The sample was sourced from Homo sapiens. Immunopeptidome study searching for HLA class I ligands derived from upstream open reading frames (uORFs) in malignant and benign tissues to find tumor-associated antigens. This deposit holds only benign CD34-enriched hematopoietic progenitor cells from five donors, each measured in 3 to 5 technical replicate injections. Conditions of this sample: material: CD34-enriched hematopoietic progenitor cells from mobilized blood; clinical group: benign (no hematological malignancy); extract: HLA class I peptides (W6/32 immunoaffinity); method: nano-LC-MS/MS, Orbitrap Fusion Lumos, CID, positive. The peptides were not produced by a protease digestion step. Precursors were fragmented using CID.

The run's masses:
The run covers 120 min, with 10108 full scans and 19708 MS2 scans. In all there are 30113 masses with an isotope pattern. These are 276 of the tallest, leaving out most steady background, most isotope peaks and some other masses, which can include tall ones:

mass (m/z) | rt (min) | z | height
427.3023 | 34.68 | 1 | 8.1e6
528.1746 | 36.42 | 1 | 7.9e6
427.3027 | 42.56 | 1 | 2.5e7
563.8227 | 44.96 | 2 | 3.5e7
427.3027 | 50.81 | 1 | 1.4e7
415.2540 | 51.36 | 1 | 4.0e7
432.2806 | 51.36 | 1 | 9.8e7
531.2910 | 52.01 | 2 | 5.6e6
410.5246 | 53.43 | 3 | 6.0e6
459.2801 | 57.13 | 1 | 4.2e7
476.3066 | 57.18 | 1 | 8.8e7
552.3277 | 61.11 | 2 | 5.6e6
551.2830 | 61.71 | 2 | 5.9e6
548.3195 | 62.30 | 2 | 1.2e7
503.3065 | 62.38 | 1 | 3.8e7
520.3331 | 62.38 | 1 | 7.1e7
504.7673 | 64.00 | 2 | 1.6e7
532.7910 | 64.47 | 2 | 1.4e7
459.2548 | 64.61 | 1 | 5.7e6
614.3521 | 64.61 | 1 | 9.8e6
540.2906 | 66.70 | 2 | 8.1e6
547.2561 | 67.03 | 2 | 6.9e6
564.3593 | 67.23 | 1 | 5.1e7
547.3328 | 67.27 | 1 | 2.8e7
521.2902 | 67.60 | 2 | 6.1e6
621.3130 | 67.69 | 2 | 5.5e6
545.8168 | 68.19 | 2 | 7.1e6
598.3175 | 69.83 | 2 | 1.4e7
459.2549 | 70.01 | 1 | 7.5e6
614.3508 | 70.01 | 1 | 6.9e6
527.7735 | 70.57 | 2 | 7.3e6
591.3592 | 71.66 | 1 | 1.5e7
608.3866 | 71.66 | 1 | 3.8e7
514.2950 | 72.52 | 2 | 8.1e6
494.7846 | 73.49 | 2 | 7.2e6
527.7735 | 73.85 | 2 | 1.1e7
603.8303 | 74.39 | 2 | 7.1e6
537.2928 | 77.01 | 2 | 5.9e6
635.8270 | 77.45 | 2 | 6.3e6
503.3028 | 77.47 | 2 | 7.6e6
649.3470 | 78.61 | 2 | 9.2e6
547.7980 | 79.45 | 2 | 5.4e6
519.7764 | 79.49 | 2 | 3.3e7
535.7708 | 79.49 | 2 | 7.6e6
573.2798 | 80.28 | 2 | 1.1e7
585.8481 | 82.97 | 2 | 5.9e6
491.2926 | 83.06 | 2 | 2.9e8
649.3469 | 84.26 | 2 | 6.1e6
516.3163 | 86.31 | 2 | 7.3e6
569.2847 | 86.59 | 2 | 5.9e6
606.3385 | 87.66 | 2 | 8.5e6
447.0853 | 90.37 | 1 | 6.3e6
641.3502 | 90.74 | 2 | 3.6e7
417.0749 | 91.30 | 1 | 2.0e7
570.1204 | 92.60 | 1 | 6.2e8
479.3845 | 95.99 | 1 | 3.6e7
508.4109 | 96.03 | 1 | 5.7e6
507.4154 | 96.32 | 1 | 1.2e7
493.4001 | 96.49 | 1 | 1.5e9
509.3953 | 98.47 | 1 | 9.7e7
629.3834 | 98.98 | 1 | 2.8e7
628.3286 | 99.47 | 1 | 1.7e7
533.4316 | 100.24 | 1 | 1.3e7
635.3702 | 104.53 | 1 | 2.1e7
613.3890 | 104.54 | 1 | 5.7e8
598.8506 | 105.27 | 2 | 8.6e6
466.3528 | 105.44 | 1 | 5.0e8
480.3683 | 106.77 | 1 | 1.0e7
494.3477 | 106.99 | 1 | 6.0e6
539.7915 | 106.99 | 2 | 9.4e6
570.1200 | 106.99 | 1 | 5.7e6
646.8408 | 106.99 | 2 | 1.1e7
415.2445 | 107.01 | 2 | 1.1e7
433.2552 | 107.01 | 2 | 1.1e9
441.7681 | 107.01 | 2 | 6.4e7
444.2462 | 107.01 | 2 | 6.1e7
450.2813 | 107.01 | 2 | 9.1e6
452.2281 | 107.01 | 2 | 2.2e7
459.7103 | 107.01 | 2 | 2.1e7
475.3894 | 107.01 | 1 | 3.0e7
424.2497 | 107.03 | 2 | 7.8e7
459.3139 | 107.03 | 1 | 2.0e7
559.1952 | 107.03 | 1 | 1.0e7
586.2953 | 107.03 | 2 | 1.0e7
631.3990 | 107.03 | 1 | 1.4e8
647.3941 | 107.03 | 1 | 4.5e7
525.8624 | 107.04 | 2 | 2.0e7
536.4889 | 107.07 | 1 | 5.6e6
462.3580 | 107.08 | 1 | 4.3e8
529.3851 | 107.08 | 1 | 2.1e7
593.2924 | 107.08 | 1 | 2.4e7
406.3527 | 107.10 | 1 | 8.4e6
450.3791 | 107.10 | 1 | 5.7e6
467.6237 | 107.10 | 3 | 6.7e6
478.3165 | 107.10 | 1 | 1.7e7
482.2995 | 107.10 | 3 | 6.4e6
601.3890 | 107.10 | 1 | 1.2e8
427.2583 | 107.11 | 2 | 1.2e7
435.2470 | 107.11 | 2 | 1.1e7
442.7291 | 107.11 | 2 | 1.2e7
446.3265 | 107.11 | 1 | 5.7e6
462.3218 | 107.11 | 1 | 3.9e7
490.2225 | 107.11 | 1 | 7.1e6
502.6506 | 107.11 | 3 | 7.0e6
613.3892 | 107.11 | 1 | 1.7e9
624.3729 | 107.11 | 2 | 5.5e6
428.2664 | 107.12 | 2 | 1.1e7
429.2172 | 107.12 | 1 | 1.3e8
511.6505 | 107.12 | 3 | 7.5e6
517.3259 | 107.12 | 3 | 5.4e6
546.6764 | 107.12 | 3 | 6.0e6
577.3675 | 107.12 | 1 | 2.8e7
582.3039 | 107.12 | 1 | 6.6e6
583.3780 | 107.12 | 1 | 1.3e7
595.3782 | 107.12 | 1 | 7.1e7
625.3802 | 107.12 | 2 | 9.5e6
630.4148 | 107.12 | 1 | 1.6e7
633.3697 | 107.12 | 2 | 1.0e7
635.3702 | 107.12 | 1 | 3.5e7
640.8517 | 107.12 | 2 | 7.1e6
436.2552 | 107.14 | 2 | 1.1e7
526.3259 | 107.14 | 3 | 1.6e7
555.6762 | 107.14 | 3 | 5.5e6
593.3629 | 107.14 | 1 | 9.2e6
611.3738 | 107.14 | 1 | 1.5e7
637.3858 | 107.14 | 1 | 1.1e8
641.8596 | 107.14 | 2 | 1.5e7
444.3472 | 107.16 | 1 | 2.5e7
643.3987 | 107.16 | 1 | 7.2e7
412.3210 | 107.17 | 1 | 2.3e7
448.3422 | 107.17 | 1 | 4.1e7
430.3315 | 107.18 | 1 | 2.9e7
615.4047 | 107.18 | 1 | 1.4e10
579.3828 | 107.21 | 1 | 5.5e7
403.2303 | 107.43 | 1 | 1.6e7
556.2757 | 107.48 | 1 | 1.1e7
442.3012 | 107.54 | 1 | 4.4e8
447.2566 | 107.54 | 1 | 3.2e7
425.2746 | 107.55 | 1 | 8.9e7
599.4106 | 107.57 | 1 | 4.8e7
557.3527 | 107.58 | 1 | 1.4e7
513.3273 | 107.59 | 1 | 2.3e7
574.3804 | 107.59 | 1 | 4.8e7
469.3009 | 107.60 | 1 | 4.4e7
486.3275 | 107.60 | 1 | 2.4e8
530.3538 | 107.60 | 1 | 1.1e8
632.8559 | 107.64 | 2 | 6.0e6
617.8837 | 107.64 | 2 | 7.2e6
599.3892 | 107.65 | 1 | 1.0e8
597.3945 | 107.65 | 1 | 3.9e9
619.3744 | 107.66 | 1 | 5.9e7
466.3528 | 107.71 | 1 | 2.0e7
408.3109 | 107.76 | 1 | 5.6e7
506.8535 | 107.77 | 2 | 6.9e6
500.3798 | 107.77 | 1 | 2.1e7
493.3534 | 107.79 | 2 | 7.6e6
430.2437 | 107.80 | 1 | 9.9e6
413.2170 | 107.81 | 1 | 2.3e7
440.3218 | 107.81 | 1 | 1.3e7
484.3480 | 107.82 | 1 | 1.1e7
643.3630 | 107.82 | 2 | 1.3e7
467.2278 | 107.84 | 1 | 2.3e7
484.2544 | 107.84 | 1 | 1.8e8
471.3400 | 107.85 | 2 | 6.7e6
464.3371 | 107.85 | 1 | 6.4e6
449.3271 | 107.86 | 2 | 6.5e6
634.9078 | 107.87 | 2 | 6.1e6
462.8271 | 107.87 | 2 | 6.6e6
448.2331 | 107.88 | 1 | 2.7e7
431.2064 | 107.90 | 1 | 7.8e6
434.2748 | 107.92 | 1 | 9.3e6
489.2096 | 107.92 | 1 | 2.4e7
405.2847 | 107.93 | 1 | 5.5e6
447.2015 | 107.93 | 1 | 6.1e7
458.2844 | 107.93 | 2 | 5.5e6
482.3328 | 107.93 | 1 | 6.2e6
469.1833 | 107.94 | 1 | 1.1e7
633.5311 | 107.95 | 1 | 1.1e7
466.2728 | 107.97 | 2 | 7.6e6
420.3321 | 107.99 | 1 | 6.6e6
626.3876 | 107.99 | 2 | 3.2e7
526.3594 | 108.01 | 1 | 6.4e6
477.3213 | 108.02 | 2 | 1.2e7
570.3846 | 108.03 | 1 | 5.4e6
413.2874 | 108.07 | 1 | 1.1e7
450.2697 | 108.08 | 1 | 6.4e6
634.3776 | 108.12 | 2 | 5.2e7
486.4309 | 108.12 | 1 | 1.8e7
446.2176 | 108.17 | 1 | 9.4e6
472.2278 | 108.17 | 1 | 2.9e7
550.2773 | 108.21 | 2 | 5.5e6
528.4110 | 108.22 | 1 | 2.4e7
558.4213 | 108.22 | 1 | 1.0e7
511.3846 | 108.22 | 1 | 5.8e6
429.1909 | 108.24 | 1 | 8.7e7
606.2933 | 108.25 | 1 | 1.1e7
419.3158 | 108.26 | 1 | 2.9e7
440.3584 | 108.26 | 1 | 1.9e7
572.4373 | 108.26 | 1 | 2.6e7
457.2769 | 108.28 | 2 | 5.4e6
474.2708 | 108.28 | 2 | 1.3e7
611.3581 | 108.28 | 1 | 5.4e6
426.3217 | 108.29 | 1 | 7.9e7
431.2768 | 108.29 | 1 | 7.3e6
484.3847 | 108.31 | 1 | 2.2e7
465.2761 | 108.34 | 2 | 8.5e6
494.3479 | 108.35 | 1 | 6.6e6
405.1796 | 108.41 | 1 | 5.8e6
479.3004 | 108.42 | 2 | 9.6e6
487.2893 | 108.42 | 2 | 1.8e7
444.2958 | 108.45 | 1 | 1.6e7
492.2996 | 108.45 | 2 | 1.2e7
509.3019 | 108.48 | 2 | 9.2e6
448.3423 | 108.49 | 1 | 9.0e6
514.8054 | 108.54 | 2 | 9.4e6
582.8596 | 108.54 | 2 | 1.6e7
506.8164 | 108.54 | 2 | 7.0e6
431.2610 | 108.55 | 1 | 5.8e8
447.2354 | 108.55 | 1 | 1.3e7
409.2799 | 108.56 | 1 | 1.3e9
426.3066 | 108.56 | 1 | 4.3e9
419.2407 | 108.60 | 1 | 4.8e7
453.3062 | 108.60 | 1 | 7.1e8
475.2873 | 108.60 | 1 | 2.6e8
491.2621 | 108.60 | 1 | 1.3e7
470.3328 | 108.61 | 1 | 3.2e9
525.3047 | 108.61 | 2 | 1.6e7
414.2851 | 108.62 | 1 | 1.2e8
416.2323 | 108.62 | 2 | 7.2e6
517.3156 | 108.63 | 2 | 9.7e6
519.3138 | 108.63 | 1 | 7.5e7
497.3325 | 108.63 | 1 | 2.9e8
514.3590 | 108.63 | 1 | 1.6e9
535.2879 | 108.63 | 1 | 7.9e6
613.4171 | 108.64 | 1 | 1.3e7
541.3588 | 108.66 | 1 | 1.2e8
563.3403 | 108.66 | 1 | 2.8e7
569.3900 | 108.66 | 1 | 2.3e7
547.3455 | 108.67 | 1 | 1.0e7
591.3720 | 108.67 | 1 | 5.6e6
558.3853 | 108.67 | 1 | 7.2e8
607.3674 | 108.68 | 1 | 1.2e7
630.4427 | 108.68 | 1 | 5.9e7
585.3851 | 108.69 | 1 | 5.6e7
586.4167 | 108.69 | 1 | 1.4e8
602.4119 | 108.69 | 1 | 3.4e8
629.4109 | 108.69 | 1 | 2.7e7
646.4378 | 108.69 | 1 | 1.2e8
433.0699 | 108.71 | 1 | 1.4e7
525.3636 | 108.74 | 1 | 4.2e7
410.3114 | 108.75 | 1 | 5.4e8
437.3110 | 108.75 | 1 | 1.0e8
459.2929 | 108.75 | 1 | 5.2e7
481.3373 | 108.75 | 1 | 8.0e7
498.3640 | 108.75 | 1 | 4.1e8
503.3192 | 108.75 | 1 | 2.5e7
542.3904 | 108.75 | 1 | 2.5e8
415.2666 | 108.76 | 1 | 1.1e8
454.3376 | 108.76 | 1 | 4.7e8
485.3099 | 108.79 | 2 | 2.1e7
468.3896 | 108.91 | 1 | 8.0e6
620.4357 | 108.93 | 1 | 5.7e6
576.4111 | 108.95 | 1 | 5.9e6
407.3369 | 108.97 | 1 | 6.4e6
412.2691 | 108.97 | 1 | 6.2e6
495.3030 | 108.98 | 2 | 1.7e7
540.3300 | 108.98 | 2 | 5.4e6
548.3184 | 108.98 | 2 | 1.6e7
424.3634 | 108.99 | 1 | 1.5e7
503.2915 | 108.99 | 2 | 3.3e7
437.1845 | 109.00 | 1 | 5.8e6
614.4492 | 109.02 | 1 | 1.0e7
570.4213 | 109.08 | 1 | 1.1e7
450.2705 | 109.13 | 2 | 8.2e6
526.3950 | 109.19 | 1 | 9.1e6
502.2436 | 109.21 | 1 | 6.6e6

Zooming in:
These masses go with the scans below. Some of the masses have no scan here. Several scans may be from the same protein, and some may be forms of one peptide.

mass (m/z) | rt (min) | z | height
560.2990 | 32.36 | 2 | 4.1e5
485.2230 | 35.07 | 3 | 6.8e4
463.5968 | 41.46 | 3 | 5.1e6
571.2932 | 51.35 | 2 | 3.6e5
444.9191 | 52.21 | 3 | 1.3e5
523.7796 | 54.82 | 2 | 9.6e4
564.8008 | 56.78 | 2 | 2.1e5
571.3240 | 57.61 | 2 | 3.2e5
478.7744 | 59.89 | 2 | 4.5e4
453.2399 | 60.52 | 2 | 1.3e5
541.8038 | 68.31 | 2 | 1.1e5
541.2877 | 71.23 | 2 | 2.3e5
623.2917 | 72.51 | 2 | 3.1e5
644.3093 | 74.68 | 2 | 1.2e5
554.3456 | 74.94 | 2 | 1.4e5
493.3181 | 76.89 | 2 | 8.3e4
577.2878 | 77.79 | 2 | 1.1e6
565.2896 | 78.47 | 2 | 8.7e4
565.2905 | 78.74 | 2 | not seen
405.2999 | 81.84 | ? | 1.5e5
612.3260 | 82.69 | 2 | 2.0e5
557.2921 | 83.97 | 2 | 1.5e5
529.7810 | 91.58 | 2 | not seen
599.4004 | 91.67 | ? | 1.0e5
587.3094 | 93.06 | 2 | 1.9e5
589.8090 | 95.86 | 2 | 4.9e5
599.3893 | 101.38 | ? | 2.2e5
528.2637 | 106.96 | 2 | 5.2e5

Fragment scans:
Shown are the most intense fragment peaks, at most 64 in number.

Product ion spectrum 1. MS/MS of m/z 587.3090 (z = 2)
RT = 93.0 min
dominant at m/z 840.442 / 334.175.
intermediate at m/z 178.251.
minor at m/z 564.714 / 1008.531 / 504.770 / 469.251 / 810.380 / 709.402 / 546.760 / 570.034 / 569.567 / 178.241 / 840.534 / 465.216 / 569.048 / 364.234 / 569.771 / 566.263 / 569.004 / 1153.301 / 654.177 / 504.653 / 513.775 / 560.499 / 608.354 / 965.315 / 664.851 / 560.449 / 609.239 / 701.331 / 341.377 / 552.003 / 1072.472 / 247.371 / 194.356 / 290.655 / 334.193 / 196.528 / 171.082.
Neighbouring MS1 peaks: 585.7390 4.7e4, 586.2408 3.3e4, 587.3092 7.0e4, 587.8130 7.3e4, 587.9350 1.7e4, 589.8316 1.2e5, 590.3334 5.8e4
Call: HILPFTMPAF
Confidence in the match: very high, 99%
Ion assignments: b7 = 840.442, y3 = 334.175, b9 = 1008.531, b9^2 = 504.770, b8^2 = 469.251, y7 = 810.380, b6 = 709.402, y4 = 465.216, b3 = 364.234, y5 = 566.263, b5 = 608.354

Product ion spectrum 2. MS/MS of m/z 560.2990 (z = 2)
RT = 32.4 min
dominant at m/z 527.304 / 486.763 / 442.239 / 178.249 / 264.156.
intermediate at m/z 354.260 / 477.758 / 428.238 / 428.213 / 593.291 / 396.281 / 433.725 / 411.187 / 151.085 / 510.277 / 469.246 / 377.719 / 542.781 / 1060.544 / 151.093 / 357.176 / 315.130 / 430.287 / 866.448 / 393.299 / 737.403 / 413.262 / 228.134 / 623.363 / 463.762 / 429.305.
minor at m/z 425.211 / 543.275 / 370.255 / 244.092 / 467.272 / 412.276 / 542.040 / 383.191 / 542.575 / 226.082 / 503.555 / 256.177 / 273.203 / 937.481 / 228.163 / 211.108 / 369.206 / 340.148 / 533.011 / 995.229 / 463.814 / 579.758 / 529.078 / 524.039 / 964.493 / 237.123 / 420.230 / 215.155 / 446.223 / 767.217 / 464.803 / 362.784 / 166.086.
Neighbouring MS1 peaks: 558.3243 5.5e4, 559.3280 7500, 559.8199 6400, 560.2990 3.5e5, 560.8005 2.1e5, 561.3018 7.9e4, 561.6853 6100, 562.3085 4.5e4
Call: RVRDINEAF
Confidence in the match: very high, 99%
Ion assignments: b4 = 527.304, b7^2 = 442.239, b4^2 = 264.156, b8^2 = 477.758, int(INEA) = 428.213, y5 = 593.291, b7-17^2 = 433.725, b4-17 = 510.277, b8-17^2 = 469.246, b6^2 = 377.719, int(INE) = 357.176, int(NEA) = 315.130, b7-17 = 866.448, b6-17 = 737.403, int(IN) = 228.134, b5-17 = 623.363, int(NE) = 244.092, b3 = 412.276, int(NE-18) = 226.082, b2 = 256.177, b8-17 = 937.481, b6-17^2 = 369.206, y2 = 237.123, y1 = 166.086

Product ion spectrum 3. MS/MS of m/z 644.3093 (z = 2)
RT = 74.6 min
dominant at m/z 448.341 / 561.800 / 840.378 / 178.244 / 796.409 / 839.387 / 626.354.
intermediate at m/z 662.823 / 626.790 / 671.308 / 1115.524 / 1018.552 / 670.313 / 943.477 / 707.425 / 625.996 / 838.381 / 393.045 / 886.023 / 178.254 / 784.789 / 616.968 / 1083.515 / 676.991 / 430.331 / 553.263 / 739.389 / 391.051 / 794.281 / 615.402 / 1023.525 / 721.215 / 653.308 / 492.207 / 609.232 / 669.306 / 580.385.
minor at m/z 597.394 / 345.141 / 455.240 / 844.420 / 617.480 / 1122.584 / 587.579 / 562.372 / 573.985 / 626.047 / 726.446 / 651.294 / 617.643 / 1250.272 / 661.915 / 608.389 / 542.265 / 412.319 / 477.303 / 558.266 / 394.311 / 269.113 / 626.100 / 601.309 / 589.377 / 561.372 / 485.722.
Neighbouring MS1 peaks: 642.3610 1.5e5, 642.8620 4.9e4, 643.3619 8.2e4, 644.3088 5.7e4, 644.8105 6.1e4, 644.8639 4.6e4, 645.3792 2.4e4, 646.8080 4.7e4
Call: ATGDFGGNLHIW
Confidence in the match: very high, 99%
Ion assignments: y7 = 796.409, y10 = 1115.524, y8 = 943.477, b11 = 1083.515, y6 = 739.389, b5 = 492.207, b4 = 345.141, y3 = 455.240, b11^2 = 542.265, y10^2 = 558.266, b10^2 = 485.722

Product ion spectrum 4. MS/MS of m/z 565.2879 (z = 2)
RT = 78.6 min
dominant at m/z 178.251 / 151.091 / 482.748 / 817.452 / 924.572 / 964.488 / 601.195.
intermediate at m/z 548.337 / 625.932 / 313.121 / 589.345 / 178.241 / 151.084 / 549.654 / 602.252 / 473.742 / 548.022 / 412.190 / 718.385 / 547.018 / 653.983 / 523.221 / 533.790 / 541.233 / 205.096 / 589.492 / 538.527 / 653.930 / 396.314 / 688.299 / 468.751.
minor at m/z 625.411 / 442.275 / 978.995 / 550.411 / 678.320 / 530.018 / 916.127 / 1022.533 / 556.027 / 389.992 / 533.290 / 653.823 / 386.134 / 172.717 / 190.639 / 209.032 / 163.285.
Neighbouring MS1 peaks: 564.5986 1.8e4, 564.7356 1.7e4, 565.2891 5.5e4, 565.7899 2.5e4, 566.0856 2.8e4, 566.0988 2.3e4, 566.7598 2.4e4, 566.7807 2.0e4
Call: RTALFEVM(ox)F
Confidence in the match: very high, 99%
Ion assignments: b8^2 = 482.748, b7 = 817.452, b8 = 964.488, y2 = 313.121, b5 = 589.345, b8-18^2 = 473.742, y3 = 412.190, b6 = 718.385, y4-18 = 523.221, precursor-64^2 13C = 533.790, y4 = 541.233, y5 = 688.299, b4 = 442.275, precursor-64^2 = 533.290

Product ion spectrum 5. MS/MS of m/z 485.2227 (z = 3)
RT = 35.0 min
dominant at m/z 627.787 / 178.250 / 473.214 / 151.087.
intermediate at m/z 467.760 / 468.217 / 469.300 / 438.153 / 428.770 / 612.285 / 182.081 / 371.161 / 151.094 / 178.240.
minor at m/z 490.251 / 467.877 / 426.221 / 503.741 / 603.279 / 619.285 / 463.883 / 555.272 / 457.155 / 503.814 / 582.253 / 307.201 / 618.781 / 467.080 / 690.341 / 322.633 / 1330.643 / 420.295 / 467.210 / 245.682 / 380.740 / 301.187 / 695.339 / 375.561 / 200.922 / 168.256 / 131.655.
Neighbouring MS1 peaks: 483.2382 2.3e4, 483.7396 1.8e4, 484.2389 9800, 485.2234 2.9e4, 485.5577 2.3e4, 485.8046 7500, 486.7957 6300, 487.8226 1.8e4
Call: ETDEQRLRDEY
Confidence in the match: very high, 99%
Ion assignments: b10-18^2 = 627.787, y9^2 = 612.285, y1 = 182.081, b6-18^2 = 371.161, y7^2 = 490.251, y6^2 = 426.221, y9-18^2 = 603.279, b4-18 = 457.155, y4 = 582.253, y5 = 695.339

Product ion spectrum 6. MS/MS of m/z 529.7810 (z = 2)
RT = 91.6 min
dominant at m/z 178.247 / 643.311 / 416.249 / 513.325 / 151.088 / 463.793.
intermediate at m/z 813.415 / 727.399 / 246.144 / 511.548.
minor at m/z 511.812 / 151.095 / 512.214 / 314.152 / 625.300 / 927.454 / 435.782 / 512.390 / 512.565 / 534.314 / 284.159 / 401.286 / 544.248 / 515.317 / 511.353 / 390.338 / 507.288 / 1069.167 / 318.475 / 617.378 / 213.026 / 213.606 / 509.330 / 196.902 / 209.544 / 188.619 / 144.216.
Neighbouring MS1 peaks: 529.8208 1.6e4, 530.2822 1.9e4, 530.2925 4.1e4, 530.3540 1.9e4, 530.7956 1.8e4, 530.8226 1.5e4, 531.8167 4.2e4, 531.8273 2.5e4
Call: ISMPDVGLNL
Confidence in the match: very high, 99%
Ion assignments: b6 = 643.311, y4 = 416.249, b8 = 813.415, y7 = 727.399, y2 = 246.144, b3-18 = 314.152, b6-18 = 625.300, b9 = 927.454, b5 = 544.248, y5 = 515.317

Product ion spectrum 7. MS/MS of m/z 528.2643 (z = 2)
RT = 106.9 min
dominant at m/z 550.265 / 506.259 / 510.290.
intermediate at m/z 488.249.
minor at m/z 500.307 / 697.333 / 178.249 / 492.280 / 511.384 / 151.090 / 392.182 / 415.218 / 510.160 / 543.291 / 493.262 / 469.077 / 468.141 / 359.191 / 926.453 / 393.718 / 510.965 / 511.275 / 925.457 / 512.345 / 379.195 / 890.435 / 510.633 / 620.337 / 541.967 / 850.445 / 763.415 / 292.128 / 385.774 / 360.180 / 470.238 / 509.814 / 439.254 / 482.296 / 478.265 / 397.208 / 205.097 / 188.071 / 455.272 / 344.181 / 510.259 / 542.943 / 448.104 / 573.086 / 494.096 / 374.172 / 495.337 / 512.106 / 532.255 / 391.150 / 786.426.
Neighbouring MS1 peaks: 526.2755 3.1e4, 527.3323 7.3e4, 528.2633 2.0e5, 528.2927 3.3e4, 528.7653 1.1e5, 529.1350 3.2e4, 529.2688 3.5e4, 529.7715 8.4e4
Call: SSLAFPWTF
Confidence in the match: high, 90%
Ion assignments: y4 = 550.265, b5 = 506.259, b5-18 = 488.249, y5 = 697.333, b4 = 359.191, b8 = 890.435, a5 = 478.265, y4-18 = 532.255

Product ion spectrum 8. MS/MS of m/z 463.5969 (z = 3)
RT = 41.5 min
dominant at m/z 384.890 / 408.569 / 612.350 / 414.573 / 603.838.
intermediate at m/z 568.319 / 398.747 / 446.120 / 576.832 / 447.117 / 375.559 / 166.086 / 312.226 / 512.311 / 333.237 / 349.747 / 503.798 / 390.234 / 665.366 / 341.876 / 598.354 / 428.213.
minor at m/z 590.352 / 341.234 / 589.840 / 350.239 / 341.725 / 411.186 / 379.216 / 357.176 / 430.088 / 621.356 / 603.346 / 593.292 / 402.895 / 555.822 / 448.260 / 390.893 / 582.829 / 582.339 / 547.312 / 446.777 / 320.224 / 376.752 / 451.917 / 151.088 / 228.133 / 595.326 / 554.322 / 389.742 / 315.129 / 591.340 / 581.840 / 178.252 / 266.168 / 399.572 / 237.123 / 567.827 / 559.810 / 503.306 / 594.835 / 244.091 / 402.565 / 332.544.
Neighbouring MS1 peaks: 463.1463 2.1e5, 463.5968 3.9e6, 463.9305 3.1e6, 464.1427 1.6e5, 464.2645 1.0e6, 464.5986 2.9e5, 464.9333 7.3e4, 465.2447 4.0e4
Against scan 2, this peptide measures about 269.19 Da heavier. The peaks in common include that scan's y1, y2 and y5. Moved by the same mass, divided by the ion's charge: that scan's b4^2 to 398.747 (b6^2 here), b6^2 to 512.311 (b8^2 here), b7^2 to 576.832 (b9^2 here), b8^2 to 612.350 (b10^2 here).
Call: RLRVRDINEAF
Confidence in the match: very high, 99%
Ion assignments: b10^2 = 612.350, b10-17^2 = 603.838, b9-17^2 = 568.319, b6^2 = 398.747, b9^2 = 576.832, y1 = 166.086, b8^2 = 512.311, b8-17^2 = 503.798, b6-17^2 = 390.234, int(INEA) = 428.213, b5^2 = 341.234, int(INE) = 357.176, b10-18^2 = 603.346, y5 = 593.292, b7-17^2 = 446.777, b6-18^2 = 389.742, int(NEA) = 315.129, y2 = 237.123, b9-18^2 = 567.827, b8-18^2 = 503.306

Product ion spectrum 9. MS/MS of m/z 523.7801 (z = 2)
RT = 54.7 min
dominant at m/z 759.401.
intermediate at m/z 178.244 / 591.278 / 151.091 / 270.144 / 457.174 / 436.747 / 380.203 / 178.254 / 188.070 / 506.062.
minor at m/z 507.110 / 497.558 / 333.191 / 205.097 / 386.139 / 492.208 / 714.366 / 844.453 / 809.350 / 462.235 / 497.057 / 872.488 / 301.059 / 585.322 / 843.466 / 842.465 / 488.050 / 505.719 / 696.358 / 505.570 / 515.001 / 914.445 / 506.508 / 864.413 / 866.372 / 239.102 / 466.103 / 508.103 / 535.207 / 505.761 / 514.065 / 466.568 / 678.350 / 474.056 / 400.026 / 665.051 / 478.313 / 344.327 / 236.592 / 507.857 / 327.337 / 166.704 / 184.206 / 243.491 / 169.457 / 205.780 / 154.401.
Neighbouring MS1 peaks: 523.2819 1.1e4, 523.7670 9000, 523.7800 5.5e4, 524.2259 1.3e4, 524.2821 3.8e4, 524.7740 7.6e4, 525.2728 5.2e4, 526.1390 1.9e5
Call: SSLPTVEKW
Confidence in the match: very high, 99%
Ion assignments: y6 = 759.401, b3-18 = 270.144, y7^2 = 436.747, y6^2 = 380.203, y2 = 333.191, y1 = 205.097, b7 = 714.366, y3 = 462.235, y7 = 872.488, b6 = 585.322, b8 13C = 843.466, b8 = 842.465, b7-18 = 696.358

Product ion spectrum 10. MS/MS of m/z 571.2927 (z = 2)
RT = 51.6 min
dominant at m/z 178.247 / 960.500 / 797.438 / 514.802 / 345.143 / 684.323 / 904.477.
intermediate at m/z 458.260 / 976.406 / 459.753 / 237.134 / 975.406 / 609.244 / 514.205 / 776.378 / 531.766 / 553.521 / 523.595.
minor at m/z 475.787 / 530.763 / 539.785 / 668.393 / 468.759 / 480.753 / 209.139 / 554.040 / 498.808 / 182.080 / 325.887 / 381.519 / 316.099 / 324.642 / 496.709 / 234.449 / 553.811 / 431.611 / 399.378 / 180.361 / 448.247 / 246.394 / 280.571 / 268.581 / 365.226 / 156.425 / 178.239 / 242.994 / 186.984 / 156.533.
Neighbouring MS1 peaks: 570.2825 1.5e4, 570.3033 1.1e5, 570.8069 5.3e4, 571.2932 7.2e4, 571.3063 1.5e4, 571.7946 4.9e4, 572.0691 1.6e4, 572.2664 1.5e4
Call: KTVEPLEYY
Confidence in the match: very high, 99%
Ion assignments: b8 = 960.500, b7 = 797.438, y2 = 345.143, y5 = 684.323, b4 = 458.260, b6 = 668.393, b8^2 = 480.753, y1 = 182.080

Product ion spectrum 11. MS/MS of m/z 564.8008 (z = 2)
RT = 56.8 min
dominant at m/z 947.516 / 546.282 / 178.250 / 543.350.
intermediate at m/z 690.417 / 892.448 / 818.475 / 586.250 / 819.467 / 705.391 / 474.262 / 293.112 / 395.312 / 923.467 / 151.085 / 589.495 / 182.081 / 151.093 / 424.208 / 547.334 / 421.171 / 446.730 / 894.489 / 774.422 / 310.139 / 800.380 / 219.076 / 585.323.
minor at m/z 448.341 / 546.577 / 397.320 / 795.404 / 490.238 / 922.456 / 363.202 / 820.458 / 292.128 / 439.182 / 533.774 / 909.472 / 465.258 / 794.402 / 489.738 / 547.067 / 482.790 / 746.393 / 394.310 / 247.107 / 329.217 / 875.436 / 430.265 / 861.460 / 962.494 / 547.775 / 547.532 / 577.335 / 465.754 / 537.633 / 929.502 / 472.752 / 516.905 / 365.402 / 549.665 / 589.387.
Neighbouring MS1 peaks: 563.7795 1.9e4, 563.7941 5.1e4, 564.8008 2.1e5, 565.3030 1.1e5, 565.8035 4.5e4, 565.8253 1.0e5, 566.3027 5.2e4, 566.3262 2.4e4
Call: KTVTLFEQY
Confidence in the match: very high, 99%
Ion assignments: b8 = 947.516, b5 = 543.350, b6 = 690.417, y4 = 586.250, b7 = 819.467, b8^2 = 474.262, y2-17 = 293.112, y1 = 182.081, y3-18 = 421.171, y2 = 310.139, y6 = 800.380, y2-18 = 292.128, y3 = 439.182, b8-18^2 = 465.258, b3 = 329.217, b4 = 430.265, b8-17^2 = 465.754, b8-18 = 929.502

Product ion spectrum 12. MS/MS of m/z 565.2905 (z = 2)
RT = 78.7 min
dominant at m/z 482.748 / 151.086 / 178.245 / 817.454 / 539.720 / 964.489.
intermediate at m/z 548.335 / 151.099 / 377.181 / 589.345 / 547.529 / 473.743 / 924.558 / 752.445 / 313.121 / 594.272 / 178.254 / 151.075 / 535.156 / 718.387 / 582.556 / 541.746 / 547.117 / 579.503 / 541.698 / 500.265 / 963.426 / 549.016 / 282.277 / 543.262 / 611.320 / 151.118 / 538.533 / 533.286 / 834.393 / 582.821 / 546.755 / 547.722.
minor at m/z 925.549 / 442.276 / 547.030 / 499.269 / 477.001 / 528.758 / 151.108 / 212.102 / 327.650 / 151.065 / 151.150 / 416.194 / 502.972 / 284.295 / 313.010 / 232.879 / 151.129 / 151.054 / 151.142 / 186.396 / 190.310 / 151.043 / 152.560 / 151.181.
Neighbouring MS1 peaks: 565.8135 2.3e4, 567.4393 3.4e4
Same precursor as scan 4 and at about the same time. Recurring here: that scan's b4, b5, b6, b7, b8, b8^2 and y2.
Call: RTALFEVM(ox)F
Confidence in the match: very high, 99%
Ion assignments: b8^2 = 482.748, b7 = 817.454, b8 = 964.489, b5 = 589.345, b8-18^2 = 473.743, y2 = 313.121, b6 = 718.387, precursor-64^2 = 533.286, b4 = 442.276

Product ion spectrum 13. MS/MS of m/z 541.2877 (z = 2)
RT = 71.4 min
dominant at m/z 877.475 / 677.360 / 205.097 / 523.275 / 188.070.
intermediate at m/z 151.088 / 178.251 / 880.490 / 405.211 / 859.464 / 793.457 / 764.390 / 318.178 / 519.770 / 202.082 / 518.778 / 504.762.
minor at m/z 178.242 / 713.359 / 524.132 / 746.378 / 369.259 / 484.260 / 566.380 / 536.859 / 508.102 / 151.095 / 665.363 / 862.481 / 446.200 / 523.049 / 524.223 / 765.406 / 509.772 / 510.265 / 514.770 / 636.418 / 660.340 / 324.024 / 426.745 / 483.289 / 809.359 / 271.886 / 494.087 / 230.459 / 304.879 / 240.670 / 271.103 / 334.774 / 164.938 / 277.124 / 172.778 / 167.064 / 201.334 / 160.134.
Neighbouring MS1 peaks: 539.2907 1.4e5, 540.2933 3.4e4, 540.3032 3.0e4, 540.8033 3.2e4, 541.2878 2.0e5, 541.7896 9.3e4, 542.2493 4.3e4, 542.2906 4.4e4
Call: NSSKFISLW
Confidence in the match: very high, 99%
Ion assignments: b8 = 877.475, b6 = 677.360, y1 = 205.097, y7 = 880.490, y3 = 405.211, b8-18 = 859.464, y6 = 793.457, b7 = 764.390, y2 = 318.178, b2 = 202.082, b7-18 = 746.378, y8^2 = 484.260, y5 = 665.363, y7-18 = 862.481, b3-18 = 271.103

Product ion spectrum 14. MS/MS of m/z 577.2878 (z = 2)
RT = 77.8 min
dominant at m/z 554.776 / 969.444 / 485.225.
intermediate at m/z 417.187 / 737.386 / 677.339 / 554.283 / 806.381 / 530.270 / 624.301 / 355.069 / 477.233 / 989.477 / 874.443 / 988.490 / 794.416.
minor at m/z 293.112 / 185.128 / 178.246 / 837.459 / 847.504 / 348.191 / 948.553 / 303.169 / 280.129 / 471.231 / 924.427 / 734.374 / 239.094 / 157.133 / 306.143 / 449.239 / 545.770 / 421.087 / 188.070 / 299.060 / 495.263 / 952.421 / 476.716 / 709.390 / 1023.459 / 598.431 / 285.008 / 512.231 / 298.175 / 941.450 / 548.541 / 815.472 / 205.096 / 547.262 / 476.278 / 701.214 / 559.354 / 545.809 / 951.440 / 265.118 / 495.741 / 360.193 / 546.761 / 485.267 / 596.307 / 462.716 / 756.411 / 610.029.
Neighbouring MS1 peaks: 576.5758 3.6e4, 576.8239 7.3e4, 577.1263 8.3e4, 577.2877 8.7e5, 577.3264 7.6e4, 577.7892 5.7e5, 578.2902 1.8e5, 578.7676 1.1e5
Call: AIYEFIHNF
Confidence in the match: very high, 99%
Ion assignments: y7 = 969.444, y7^2 = 485.225, y3 = 417.187, b6 = 737.386, y5 = 677.339, y6 = 806.381, y4 = 530.270, b5 = 624.301, b4 = 477.233, b7 = 874.443, b8 = 988.490, int(YE) = 293.112, b2 = 185.128, b3 = 348.191, y2 = 280.129, a2 = 157.133, a4 = 449.239, y7-17 = 952.421, y7-17^2 = 476.716, a6 = 709.390, y7-18 = 951.440, int(YE-28) = 265.118, a5 = 596.307

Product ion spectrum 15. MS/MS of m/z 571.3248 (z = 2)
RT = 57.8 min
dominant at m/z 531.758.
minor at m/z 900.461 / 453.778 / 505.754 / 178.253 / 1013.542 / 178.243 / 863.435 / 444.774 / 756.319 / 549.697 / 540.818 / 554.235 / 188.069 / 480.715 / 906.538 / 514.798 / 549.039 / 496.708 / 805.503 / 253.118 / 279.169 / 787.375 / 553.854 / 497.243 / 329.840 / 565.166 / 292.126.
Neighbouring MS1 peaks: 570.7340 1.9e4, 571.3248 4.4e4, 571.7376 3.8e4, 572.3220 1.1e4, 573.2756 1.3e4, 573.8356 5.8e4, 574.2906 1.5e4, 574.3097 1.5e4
Call: KILGKFYSW
Confidence in the match: high, 90%
Ion assignments: y7 = 900.461, y8 = 1013.542, y6 = 787.375, y2 = 292.126

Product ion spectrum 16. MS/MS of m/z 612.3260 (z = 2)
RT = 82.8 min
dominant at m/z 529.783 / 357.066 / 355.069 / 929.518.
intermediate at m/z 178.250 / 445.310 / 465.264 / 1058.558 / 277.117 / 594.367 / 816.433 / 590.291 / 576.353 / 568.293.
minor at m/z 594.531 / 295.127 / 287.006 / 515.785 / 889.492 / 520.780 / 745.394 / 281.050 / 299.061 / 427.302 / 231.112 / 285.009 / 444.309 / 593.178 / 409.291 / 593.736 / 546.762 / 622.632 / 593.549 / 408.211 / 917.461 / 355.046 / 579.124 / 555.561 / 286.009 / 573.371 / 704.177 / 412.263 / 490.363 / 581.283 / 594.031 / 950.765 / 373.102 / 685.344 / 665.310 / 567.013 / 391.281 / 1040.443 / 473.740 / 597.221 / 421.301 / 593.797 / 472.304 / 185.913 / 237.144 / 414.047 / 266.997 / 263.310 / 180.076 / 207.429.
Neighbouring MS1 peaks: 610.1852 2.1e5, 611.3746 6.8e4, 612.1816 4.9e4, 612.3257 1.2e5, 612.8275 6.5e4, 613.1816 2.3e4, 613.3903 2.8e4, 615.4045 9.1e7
Call: RLAAFADALEF
Confidence in the match: very high, 99%
Ion assignments: b10^2 = 529.783, b9 = 929.518, b9^2 = 465.264, b10 = 1058.558, y2-18 = 277.117, b8 = 816.433, y2 = 295.127, b10-18^2 = 520.780, b7 = 745.394, y3 = 408.211, b4 = 412.263, y6 = 665.310

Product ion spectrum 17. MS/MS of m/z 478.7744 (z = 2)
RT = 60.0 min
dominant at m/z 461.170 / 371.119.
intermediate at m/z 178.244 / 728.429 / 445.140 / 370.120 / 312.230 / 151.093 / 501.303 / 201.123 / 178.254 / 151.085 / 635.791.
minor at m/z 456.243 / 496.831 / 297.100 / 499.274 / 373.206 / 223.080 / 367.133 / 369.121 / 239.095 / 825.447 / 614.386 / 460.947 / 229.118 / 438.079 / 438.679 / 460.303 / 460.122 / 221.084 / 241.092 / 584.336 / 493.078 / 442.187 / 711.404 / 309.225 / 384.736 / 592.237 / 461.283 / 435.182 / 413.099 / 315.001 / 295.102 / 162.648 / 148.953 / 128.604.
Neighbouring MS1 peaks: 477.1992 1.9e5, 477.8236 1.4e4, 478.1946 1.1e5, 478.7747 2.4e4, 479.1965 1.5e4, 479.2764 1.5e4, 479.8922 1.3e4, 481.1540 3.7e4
Call: DLNLKGPSL
Confidence in the match: very high, 99%
Ion assignments: y7 = 728.429, y5 = 501.303, a2 = 201.123, b4 = 456.243, y4 = 373.206, b8 = 825.447, y6 = 614.386, b2 = 229.118, b5 = 584.336, y7-17 = 711.404

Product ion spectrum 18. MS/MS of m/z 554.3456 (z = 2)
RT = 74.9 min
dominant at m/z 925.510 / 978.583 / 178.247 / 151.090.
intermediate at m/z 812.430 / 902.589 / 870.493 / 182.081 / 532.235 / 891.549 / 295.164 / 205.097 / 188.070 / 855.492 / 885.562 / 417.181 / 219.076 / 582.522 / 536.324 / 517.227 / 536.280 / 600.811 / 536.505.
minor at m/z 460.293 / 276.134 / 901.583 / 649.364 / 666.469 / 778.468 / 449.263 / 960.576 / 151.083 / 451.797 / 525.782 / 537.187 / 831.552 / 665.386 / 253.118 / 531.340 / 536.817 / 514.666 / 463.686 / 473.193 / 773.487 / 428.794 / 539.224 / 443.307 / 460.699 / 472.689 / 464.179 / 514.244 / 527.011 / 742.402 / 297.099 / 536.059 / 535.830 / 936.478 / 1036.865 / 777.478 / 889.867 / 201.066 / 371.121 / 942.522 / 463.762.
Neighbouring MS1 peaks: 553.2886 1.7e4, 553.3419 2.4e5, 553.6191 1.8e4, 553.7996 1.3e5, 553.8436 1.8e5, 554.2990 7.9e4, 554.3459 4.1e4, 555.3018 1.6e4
Call: unknown
Part of the spectrum fits: VADLHLYLY, 2+, precursor 553.80. Ions: y1 = 182.081, y2 = 295.164, b5 = 536.280, b6 = 649.364, b7 = 812.430, b8 = 925.510, y7 = 936.478

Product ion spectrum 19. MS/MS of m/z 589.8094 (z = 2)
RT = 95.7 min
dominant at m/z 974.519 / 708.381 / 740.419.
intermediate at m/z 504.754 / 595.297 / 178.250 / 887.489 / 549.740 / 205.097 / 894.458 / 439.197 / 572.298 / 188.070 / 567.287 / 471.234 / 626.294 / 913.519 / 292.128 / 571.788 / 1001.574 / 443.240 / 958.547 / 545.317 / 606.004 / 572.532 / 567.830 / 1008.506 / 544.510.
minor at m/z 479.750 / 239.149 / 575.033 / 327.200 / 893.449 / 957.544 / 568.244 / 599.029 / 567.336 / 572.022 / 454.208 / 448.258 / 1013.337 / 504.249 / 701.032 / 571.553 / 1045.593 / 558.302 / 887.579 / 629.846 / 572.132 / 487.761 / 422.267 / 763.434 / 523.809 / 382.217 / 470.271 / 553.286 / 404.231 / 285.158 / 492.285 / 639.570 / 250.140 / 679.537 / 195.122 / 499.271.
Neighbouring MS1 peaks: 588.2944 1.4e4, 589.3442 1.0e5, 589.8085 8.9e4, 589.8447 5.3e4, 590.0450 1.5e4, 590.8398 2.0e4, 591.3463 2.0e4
Call: GLNWLRFSW
Confidence in the match: very high, 99%
Ion assignments: b8 = 974.519, y5 = 708.381, b6 = 740.419, y7^2 = 504.754, y4 = 595.297, b7 = 887.489, y1 = 205.097, y6 = 894.458, y3 = 439.197, b5-17 = 567.287, b4 = 471.234, y2 = 292.128, a4 = 443.240, y7 = 1008.506, b4-17 = 454.208, b8^2 = 487.761, b3 = 285.158

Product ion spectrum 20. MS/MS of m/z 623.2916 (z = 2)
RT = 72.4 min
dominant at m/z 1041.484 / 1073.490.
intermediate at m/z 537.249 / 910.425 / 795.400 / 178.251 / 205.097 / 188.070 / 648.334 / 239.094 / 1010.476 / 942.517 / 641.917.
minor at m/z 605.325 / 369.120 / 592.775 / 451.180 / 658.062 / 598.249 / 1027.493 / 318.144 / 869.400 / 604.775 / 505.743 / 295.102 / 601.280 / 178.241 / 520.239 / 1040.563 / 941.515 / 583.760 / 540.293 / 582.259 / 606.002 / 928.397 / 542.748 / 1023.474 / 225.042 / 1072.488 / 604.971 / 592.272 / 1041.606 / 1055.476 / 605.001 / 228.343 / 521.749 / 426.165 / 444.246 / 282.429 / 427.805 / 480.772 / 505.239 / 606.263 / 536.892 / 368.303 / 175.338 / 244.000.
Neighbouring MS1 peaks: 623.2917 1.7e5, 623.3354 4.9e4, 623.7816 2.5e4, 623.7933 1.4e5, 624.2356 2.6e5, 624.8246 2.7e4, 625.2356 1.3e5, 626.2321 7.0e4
Call: ATYDFKSDLW
Confidence in the match: very high, 99%
Ion assignments: b9 = 1041.484, y8 = 1073.490, y8^2 = 537.249, y7 = 910.425, y6 = 795.400, y1 = 205.097, y5 = 648.334, b4 = 451.180, b5 = 598.249, b3-18 = 318.144, y4 = 520.239, b8 = 928.397, b9-18 = 1023.474, y8-18 = 1055.476, int(YDF) = 426.165, int(KSDL) = 444.246

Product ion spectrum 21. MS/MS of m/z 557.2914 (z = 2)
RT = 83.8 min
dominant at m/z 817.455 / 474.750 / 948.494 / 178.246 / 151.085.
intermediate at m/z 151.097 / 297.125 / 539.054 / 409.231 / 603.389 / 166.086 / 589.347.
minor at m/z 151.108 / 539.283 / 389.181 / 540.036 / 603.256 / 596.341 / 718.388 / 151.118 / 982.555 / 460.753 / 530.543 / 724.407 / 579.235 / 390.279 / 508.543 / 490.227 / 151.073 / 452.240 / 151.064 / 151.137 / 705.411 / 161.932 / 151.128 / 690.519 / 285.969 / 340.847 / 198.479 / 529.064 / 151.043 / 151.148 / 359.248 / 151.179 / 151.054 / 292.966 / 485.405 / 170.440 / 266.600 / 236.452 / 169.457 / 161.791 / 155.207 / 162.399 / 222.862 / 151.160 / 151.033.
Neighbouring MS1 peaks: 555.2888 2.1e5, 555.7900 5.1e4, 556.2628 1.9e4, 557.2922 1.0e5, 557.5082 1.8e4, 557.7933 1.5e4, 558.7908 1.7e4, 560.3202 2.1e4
Against scan 4, this peptide measures about 15.99 Da lighter. Shared peaks include scan 4's b5, b6 and b7. Shifted by that mass, divided by the ion's charge: scan 4's b8 to 948.494, b8^2 to 474.750, y2 to 297.125.
Call: RTALFEVMF
Confidence in the match: very high, 99%
Ion assignments: b7 = 817.455, b8^2 = 474.750, b8 = 948.494, y2 = 297.125, b7^2 = 409.231, y1 = 166.086, b5 = 589.347, b6 = 718.388

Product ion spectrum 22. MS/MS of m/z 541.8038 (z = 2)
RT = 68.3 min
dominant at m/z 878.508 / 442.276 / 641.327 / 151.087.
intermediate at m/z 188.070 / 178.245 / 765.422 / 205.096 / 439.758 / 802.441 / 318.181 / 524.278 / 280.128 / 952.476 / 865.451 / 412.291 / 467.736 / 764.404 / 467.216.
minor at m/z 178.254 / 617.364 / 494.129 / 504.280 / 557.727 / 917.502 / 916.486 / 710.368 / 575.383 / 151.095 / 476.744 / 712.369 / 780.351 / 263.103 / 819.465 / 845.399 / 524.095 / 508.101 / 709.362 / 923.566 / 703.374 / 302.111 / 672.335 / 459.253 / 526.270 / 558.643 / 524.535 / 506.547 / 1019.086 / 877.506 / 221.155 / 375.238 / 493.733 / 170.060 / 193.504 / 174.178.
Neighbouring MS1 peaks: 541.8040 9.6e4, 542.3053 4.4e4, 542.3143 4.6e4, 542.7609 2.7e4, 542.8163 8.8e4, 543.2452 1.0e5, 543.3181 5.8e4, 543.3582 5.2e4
Call: RTLAPPELW
Confidence in the match: very high, 99%
Ion assignments: b8 = 878.508, b4 = 442.276, y5 = 641.327, b7 = 765.422, y1 = 205.096, b8^2 = 439.758, y2 = 318.181, y6 = 712.369, y4-18 = 526.270
Further peaks fit a co-eluting peptide: KVFELM(ox)TSL, 2+, precursor 542.29. Ions: b3 = 375.238, y4 = 467.216, b4 = 504.280, b5 = 617.364, b6 = 764.404, b7 = 865.451, b8 = 952.476

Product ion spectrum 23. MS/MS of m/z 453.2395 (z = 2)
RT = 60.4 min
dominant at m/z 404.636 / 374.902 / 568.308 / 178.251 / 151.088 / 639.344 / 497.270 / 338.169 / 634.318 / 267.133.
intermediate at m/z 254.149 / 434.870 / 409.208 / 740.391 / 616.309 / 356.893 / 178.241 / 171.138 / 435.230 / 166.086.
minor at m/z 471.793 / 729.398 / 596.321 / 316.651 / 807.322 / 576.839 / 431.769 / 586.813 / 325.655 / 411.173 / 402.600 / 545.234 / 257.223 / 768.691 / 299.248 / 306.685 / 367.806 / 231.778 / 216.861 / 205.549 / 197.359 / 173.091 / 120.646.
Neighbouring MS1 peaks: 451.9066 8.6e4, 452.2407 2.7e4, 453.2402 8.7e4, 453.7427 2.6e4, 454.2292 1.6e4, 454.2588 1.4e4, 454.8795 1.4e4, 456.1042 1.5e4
Call: ASLPQAATF
Confidence in the match: very high, 99%
Ion assignments: b6 = 568.308, b7 = 639.344, b5 = 497.270, y3 = 338.169, y6 = 634.318, y2 = 267.133, b3-18 = 254.149, y4 = 409.208, b8 = 740.391, y6-18 = 616.309, y1 = 166.086, y7-18 = 729.398, int(AT) = 173.091

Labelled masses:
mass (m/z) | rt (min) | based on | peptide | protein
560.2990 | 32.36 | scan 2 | RVRDINEAF | TCF12 (or a close relative)
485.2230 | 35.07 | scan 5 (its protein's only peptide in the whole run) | ETDEQRLRDEY | ERCC2 (rests on one peptide)
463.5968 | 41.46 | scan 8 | RLRVRDINEAF | TCF12 (or a close relative)
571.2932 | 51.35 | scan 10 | KTVEPLEYY | EXOSC8
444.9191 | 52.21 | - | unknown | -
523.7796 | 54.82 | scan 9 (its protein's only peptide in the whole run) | SSLPTVEKW | SGSM3 (rests on one peptide)
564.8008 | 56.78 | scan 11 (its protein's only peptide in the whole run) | KTVTLFEQY | VPS50 (rests on one peptide)
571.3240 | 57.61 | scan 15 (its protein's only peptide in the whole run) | KILGKFYSW | TMEM135 (rests on one peptide)
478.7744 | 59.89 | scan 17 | DLNLKGPSL | AHNAK
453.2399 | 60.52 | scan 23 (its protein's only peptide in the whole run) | ASLPQAATF | GSE1 (rests on one peptide)
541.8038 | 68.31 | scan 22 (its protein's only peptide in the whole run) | RTLAPPELW | ARHGEF5 (or a close relative) (rests on one peptide)
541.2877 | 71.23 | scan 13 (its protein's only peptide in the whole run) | NSSKFISLW | FAM193A (rests on one peptide)
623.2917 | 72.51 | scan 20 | ATYDFKSDLW | TNIK
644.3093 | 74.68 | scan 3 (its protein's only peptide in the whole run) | ATGDFGGNLHIW | DNAAF10 (rests on one peptide)
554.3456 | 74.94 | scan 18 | unknown | -
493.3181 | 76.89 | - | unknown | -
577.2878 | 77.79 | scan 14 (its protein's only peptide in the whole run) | AIYEFIHNF | AP4S1 (rests on one peptide)
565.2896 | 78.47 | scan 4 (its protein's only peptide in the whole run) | RTALFEVM(ox)F | PPP4R3A (rests on one peptide)
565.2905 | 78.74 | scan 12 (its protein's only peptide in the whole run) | RTALFEVM(ox)F | PPP4R3A (rests on one peptide)
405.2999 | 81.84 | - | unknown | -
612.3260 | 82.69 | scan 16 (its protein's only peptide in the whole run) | RLAAFADALEF | NOL9 (rests on one peptide)
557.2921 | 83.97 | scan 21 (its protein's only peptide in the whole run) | RTALFEVMF | PPP4R3A (rests on one peptide)
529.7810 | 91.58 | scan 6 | ISMPDVGLNL | AHNAK
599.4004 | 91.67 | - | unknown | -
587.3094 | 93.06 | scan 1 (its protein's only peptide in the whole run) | HILPFTMPAF | FDXACB1 (rests on one peptide)
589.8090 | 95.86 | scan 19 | GLNWLRFSW | CHD4 (or a close relative)
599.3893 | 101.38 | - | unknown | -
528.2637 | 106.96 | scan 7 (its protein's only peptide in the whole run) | SSLAFPWTF | ZBTB44 (rests on one peptide)

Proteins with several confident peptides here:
- Scans 2 and 8: 2 peptides of Transcription factor 12 (TCF12, Q99081). These scans cover residues 587-597 of its 682 residues. Each could also come from a close relative.
- Scans 6 and 17: 2 peptides of Neuroblast differentiation-associated protein AHNAK (AHNAK, Q09666). These scans cover residues 1579-1588 and 5303-5311 of its 5890 residues.